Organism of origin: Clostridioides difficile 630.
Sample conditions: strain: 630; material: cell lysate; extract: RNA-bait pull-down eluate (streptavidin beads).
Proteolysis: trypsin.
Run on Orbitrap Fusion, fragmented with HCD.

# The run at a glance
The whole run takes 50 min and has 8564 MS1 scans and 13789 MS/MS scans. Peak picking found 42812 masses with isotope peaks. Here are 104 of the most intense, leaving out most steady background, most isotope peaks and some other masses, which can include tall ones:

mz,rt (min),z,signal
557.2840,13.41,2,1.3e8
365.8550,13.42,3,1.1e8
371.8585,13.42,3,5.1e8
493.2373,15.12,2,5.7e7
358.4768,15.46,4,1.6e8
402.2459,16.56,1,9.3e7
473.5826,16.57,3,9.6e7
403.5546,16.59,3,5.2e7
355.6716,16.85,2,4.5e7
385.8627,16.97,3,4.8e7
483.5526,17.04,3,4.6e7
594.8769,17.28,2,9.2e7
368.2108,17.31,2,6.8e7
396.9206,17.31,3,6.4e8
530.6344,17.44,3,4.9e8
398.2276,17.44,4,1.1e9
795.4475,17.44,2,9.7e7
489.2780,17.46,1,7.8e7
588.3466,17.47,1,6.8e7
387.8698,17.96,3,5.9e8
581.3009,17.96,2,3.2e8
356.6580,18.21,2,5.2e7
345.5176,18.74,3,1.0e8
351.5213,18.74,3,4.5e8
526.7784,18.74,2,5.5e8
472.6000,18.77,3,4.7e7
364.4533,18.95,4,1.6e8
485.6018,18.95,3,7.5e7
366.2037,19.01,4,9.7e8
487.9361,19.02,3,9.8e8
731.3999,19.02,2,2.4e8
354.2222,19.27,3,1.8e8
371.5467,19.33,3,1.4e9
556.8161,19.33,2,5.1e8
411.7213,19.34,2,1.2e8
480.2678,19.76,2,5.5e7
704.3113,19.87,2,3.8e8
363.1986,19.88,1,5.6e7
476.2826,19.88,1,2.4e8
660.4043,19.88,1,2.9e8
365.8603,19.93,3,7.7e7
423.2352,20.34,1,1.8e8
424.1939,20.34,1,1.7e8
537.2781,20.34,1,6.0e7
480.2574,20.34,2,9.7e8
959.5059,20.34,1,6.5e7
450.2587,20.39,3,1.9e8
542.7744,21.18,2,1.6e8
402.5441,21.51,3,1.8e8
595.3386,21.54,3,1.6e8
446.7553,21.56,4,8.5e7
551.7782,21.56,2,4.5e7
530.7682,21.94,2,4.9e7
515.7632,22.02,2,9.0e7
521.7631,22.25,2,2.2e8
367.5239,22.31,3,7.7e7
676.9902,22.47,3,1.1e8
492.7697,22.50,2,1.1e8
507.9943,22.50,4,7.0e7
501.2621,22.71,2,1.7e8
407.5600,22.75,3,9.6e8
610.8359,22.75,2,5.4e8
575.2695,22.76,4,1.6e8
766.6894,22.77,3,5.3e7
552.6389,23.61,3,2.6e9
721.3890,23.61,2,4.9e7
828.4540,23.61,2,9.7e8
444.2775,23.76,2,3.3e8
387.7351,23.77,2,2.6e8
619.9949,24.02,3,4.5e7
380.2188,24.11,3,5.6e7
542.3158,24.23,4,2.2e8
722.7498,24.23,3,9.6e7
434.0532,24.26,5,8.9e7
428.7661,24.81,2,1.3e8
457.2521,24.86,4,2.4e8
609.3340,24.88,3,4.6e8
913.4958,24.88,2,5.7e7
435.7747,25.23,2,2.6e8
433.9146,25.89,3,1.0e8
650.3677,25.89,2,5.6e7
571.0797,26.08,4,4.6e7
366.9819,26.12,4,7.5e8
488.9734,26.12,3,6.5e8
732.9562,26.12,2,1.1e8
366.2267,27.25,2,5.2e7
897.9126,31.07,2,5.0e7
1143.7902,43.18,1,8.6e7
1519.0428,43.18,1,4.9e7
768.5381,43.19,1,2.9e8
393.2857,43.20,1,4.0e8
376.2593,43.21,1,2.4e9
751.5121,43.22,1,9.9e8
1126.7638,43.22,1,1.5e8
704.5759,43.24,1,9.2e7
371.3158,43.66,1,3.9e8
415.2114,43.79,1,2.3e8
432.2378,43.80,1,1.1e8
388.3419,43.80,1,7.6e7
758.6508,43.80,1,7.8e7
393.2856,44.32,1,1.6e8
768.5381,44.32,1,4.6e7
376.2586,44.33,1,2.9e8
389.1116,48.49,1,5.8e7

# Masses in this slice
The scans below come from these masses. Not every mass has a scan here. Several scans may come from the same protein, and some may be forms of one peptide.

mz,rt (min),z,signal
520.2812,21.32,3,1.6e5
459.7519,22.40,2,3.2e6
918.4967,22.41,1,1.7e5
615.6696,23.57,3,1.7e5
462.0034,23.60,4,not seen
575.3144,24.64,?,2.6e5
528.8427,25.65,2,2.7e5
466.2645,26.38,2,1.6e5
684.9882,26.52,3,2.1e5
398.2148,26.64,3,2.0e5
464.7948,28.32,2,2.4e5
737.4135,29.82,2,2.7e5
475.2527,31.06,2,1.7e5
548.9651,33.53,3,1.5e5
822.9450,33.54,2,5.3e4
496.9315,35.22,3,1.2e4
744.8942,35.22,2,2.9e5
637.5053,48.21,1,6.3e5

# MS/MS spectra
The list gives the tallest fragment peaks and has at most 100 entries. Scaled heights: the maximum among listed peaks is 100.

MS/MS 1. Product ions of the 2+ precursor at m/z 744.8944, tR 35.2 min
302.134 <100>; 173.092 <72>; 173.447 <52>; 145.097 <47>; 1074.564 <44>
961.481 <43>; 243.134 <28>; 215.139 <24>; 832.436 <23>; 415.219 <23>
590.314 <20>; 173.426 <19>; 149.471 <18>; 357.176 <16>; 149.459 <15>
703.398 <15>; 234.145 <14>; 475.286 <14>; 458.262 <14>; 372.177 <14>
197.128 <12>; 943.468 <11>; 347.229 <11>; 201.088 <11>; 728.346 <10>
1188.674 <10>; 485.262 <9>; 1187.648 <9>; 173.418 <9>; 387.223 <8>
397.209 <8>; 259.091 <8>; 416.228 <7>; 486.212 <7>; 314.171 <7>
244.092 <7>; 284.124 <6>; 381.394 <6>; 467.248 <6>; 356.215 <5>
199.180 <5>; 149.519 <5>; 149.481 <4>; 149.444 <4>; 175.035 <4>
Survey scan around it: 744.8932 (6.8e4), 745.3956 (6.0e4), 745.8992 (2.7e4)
Rank 1: TAEILEEIDQLSK [confident, 99%]
Source protein: Dihydrolipoyl dehydrogenase (acoL, Q18CC1)
Fragment ions: b3+ 302.13; b2+ 173.09; a2+ 145.10; y9+ 1074.56; y8+ 961.48; int EI 243.13; int EI-CO 215.14; y7+ 832.44; b4+ 415.22; y5+ 590.31; int IDQ 357.18; y6+ 703.40; y2+ 234.15; y4+ 475.29; y4-NH3+ 458.26; int LEE 372.18; y8-H2O+ 943.47; y3+ 347.23; int AE 201.09; int EILE 485.26; y10+ 1187.65; a4+ 387.22; b4-H2O+ 397.21; int EE 259.09; int AEI 314.17; int DQ 244.09; b3-H2O+ 284.12; int EIL 356.22

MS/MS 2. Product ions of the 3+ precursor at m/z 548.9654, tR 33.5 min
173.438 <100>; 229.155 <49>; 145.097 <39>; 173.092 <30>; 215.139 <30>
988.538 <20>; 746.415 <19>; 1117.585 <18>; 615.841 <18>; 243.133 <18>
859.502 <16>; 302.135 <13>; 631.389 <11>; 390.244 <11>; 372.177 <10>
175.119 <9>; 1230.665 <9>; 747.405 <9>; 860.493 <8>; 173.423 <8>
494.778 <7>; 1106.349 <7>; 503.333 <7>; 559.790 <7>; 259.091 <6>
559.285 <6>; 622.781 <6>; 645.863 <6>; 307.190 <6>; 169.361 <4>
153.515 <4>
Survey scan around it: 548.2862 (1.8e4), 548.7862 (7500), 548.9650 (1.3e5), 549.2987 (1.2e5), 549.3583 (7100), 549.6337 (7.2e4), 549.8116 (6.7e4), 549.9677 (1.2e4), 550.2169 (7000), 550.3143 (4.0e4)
Against scan 1, the neutral mass is about 156.10 Da heavier. Recurring here: that scan's b2+ and b3+. Shifted by that mass: that scan's y2+ to 390.24 (y3+ here), y3+ to 503.33 (y4+ here), y4+ to 631.39 (y5+ here), y5+ to 746.42 (y6+ here), y6+ to 859.50 (y7+ here).
Rank 1: TAEILEEIDQLSKR [confident, 99%]
Source protein: Dihydrolipoyl dehydrogenase (acoL, Q18CC1)
Fragment ions: a2+ 145.10; b2+ 173.09; int EI-CO 215.14; y8+ 988.54; y6+ 746.42; y9+ 1117.59; y10++ 615.84; int EI 243.13; y7+ 859.50; b3+ 302.14; y5+ 631.39; y3+ 390.24; int LEE 372.18; y1+ 175.12; y10+ 1230.67; y8++ 494.78; y4+ 503.33; y9++ M+1 559.79; int EE 259.09; y9++ 559.29; y5-H2O++ 307.19

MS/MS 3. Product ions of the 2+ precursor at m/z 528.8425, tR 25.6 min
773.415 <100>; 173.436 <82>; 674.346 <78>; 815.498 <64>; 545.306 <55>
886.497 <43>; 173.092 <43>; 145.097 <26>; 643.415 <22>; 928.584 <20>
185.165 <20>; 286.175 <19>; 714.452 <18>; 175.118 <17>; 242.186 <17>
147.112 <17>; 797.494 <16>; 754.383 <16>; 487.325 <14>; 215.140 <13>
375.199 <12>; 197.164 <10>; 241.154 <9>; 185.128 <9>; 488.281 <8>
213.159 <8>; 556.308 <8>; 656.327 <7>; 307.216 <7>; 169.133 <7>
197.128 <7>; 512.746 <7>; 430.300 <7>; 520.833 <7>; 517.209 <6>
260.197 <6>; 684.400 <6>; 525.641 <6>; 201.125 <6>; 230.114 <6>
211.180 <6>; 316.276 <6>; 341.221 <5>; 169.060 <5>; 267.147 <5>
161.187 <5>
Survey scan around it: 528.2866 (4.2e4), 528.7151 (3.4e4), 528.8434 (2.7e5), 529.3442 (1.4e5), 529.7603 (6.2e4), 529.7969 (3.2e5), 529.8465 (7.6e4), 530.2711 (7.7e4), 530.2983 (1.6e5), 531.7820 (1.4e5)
Rank 1: KLTAGVGGLLK [confident, 99%]
Source protein: Dihydrolipoyl dehydrogenase (acoL, Q18CC1)
Fragment ions: y9+ 815.50; y7+ 643.42; y10+ 928.58; y8+ 714.45; b2+ 242.19; y1+ 147.11; b9+ 797.49; y5+ 487.33; y4+ 430.30; y2+ 260.20; b8+ 684.40; int TAG 230.11; int GGLL 341.22
Further peaks fit a co-eluting peptide: TAIVEGLAER [z=2] - b2+ 173.09; y1+ 175.12; b3+ 286.18; y3+ 375.20; y4+ 488.28; y5+ 545.31; y6+ 674.35; y7+ 773.42; y8+ 886.50

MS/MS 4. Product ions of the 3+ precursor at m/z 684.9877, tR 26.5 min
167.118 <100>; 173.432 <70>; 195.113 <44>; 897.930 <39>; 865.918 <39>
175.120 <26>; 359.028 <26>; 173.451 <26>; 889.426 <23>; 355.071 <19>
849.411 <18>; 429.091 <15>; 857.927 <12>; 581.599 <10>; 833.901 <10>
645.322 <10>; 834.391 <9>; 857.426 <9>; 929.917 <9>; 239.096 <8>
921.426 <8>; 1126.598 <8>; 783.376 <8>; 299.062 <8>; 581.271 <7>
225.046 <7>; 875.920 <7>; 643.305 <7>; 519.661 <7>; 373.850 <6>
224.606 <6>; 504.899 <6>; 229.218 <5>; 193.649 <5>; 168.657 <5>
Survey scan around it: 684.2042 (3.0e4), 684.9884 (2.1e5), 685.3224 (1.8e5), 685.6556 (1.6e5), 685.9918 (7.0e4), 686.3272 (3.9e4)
Rank 1: unassigned

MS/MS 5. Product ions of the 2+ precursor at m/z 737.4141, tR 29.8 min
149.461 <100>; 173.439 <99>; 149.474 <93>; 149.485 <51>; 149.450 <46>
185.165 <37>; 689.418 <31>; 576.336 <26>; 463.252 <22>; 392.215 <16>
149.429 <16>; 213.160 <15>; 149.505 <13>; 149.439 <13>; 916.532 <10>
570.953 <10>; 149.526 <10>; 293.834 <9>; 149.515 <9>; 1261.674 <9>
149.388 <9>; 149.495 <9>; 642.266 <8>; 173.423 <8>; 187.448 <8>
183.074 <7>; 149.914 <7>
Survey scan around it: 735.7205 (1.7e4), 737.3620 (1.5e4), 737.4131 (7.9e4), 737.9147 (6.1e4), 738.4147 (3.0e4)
Rank 1: VLDTENIIIATGSK [fairly confident, 90%]
Source protein: Dihydrolipoyl dehydrogenase (acoL, Q18CC1)
Fragment ions: a2+ 185.17; y7+ 689.42; y6+ 576.34; y5+ 463.25; y4+ 392.22; b2+ 213.16; y12+ 1261.67

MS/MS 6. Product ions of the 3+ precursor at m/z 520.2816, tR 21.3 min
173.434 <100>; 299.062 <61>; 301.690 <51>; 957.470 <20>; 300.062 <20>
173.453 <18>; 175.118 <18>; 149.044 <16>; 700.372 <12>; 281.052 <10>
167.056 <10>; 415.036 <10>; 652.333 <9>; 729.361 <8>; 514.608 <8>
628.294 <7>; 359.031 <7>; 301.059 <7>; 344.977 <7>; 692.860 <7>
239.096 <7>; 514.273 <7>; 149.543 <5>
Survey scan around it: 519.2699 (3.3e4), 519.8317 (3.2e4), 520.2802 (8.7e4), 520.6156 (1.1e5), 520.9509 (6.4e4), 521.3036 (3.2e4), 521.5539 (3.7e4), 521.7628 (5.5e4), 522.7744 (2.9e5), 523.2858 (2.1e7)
Rank 1: VRENETLDSALRR [fairly confident, 90%]
Source protein: Small ribosomal subunit protein bS21 (rpsU, Q182D5)
Fragment ions: y5++ 301.69; b8+ 957.47; y1+ 175.12; y6-NH3+ 700.37; y11++ 652.33; b6+ 729.36; precursor-NH3+++ 514.61; b5+ 628.29; b12++ 692.86; precursor-H2O+++ 514.27

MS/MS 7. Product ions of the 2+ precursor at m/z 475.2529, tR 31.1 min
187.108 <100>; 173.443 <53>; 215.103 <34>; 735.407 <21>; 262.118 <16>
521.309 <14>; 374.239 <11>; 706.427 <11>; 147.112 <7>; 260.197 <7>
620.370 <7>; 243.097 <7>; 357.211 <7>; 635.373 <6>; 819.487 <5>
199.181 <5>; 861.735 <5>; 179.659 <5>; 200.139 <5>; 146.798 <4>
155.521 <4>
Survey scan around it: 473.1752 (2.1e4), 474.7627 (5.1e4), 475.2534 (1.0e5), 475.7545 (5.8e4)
Rank 1: DVDVFNLK [confident, 99%]
Source protein: Dihydrolipoyl dehydrogenase (acoL, Q18CC1)
Fragment ions: a2+ 187.11; b2+ 215.10; y6+ 735.41; int FN 262.12; y4+ 521.31; y3+ 374.24; y1+ 147.11; y2+ 260.20; y5+ 620.37; y3-NH3+ 357.21

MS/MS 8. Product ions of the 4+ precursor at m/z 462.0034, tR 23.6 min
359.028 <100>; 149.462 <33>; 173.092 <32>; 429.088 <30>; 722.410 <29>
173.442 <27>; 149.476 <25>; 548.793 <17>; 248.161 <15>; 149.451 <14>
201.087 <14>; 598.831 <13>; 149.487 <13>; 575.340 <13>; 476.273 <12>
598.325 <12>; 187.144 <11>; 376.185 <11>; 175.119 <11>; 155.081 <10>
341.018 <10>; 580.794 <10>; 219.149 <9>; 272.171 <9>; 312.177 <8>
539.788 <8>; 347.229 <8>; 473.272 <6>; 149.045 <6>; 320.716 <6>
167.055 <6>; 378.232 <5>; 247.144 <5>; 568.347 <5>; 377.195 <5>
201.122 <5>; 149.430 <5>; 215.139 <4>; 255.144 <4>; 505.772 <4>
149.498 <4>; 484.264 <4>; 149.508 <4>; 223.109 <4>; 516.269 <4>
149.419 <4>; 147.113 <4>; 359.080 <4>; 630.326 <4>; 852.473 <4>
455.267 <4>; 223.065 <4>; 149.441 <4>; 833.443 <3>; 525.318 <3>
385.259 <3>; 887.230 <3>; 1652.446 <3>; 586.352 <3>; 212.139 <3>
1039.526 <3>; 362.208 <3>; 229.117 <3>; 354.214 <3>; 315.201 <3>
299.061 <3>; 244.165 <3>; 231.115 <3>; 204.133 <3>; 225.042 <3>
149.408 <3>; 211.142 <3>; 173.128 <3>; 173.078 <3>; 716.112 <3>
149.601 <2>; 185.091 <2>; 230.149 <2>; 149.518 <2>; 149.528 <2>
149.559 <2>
Rank 1: GSKVTIVEM[+15.9949]EDRVIPR [fairly confident, 90%]
Source protein: Dihydrolipoyl dehydrogenase (acoL, Q18CC1)
Fragment ions: y9-CH4SO++ 548.79; y10-CH4SO++ M+1 598.83; y10-CH4SO++ 598.33; y1+ 175.12; y9++ 580.79; y2+ 272.17; b5+ 473.27; y5++ 320.72; y6++ 378.23; b6-H2O+ 568.35; b3-H2O+ 255.14; y8++ 516.27; y10++ 630.33; b5-H2O+ 455.27; y3+ 385.26; b6+ 586.35; b4-H2O+ 354.21

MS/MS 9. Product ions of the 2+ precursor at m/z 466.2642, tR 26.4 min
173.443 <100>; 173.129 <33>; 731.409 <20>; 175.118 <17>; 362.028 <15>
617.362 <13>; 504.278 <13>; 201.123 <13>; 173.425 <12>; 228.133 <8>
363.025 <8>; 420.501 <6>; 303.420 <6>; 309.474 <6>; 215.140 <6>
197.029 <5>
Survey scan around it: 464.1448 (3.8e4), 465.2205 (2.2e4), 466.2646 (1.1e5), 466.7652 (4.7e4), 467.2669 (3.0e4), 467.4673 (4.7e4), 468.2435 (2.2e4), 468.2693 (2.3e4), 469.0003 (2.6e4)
Rank 1: SLNISIER [confident, 99%]
Source protein: Cell wall binding protein cwp13 (cwp13, Q186V9)
Fragment ions: a2+ 173.13; y6+ 731.41; y1+ 175.12; y5+ 617.36; y4+ 504.28; b2+ 201.12

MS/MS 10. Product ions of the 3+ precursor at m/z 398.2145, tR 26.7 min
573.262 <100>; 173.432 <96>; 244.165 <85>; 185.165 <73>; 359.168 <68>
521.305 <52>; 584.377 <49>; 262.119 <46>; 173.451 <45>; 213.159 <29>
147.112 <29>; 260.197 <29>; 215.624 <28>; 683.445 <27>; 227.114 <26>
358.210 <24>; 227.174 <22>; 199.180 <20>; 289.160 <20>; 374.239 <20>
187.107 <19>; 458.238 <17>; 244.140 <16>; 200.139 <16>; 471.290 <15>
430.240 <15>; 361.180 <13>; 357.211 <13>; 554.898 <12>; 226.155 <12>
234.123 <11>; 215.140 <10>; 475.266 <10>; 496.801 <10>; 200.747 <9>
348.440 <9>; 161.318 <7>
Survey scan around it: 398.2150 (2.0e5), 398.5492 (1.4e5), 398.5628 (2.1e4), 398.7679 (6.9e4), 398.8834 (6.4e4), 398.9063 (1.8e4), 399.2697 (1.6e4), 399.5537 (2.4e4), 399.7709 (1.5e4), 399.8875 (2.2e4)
Against scan 7, this peptide measures about 243.13 Da heavier. Shared peaks include that scan's y1+, y2+, y3+ and y4+. Moved by the same mass: scan 7's b2+ to 458.24 (b4+ here).
Rank 1: SRDVDVFNLK [confident, 99%]
Source protein: Dihydrolipoyl dehydrogenase (acoL, Q18CC1)
Fragment ions: b5+ 573.26; b3+ 359.17; y4+ 521.31; y1+ 147.11; y2+ 260.20; b2-NH3+ 227.11; y3+ 374.24; b4+ 458.24; b2+ 244.14; a4+ 430.24; y3-NH3+ 357.21

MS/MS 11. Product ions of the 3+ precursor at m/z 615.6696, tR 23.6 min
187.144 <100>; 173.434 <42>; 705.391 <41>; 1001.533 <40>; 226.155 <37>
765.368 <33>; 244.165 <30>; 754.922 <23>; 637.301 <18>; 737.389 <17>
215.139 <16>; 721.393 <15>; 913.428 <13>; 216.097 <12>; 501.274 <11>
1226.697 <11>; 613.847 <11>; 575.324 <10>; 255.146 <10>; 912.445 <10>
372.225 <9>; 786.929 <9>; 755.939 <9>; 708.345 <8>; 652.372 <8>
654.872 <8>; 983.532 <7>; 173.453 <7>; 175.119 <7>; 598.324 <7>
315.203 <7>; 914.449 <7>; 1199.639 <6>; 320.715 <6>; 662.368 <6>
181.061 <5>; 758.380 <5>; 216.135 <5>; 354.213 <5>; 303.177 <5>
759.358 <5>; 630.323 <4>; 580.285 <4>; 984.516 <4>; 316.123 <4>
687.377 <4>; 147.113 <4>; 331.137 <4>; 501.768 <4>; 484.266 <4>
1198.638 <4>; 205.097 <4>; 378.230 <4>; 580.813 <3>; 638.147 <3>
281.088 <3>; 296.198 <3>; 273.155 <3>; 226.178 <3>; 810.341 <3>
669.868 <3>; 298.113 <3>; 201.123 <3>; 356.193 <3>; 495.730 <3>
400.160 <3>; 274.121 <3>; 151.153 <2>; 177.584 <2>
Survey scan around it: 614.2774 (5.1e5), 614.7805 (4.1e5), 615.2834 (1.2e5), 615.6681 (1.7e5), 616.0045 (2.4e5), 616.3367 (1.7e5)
Same neutral mass as scan 8, at another charge and at about the same time. The peaks in common include that scan's y1+, y5++, y6++ and y10++.
Rank 1: GSKVTIVEM[+15.9949]EDRVIPR [fairly confident, 90%]
Source protein: Dihydrolipoyl dehydrogenase (acoL, Q18CC1)
Fragment ions: y12-CH4SO++ 705.39; y13-CH4SO++ 754.92; y12++ 737.39; b3-H2O+ 255.15; b4+ 372.23; y13++ 786.93; y1+ 175.12; y10-CH4SO++ 598.32; y5++ 320.72; b4-H2O+ 354.21; y10++ 630.32; y6++ 378.23; b3+ 273.16

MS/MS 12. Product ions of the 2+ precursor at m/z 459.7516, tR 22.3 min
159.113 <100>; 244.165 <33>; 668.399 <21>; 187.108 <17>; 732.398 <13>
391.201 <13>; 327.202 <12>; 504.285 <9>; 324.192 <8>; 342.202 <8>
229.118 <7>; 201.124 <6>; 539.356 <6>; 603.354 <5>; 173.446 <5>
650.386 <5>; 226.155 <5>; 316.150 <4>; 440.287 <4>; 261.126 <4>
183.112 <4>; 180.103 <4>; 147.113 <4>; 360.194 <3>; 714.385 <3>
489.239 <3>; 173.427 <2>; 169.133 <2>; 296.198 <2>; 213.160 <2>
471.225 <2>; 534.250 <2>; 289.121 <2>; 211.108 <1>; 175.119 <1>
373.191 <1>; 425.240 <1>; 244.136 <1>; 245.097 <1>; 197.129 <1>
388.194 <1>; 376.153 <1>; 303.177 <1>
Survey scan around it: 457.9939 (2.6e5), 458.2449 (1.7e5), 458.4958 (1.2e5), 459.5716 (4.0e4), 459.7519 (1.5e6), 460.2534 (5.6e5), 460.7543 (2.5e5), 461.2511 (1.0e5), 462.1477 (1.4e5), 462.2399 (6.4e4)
Rank 1: SVEVIM[+15.9949]PK [confident, 99%]
Source protein: Dihydrolipoyl dehydrogenase (acoL, Q18CC1)
Fragment ions: a2+ 159.11; y2+ 244.17; y6-CH4SO+ 668.40; b2+ 187.11; y6+ 732.40; y3+ 391.20; y3-CH4SO+ 327.20; y4+ 504.29; int EVI-H2O 324.19; int EVI 342.20; int VE 229.12; int VE-CO 201.12; y5-CH4SO+ 539.36; y5+ 603.35; y2-H2O+ 226.16; b3+ 316.15; y4-CH4SO+ 440.29; int IM[+15.9949] 261.13; y1+ 147.11; int VIM[+15.9949] 360.19; y6-H2O+ 714.39; int EVIM[+15.9949] 489.24; int VI 213.16; int VE-H2O 211.11; y3-H2O+ 373.19; y4-NH3++ 244.14; int M[+15.9949]P 245.10

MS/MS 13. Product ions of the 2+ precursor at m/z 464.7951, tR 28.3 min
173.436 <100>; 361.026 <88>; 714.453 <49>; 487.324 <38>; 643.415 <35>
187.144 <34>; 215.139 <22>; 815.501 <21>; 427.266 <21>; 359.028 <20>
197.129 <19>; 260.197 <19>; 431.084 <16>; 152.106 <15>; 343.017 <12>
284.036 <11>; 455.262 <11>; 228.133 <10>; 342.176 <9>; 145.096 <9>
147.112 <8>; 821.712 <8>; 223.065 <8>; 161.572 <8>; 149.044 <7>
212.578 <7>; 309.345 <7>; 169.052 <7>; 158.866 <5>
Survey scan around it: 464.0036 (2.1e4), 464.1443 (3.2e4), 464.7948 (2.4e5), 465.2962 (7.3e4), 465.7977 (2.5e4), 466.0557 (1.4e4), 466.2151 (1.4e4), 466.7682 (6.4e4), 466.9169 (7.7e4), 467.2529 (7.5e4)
Compared with scan 3, this peptide measures about 128.09 Da lighter. Shared peaks include scan 3's y1+, y2+, y5+, y7+, y8+ and y9+.
Rank 1: LTAGVGGLLK [confident, 98%]
Source protein: Dihydrolipoyl dehydrogenase (acoL, Q18CC1)
Fragment ions: y8+ 714.45; y5+ 487.32; y7+ 643.42; a2+ 187.14; b2+ 215.14; y9+ 815.50; b2-H2O+ 197.13; y2+ 260.20; int AGV 228.13; y1+ 147.11

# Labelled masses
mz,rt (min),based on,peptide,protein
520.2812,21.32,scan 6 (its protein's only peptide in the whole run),VRENETLDSALRR,rpsU (rests on one peptide)
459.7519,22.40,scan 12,SVEVIM[+15.9949]PK,acoL
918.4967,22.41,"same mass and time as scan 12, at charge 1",SVEVIM[+15.9949]PK,acoL
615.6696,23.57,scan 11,GSKVTIVEM[+15.9949]EDRVIPR,acoL
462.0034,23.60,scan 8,GSKVTIVEM[+15.9949]EDRVIPR,acoL
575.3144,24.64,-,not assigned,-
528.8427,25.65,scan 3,KLTAGVGGLLK,acoL
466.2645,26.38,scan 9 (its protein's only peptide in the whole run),SLNISIER,cwp13 (rests on one peptide)
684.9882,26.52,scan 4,not assigned,-
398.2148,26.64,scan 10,SRDVDVFNLK,acoL
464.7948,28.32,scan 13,LTAGVGGLLK,acoL
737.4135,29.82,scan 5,VLDTENIIIATGSK,acoL
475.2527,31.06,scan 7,DVDVFNLK,acoL
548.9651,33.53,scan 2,TAEILEEIDQLSKR,acoL
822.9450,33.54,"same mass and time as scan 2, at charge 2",TAEILEEIDQLSKR,acoL
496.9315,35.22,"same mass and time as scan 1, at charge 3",TAEILEEIDQLSK,acoL
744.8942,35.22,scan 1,TAEILEEIDQLSK,acoL
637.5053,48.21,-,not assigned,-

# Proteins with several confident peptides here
- Scans 1, 2, 3, 5, 7, 8, 10, 11, 12 and 13: 9 peptides of Dihydrolipoyl dehydrogenase (acoL, Q18CC1). These scans cover residues 2-9, 175-188, 213-233, 249-262 and 312-327 of its 576 residues.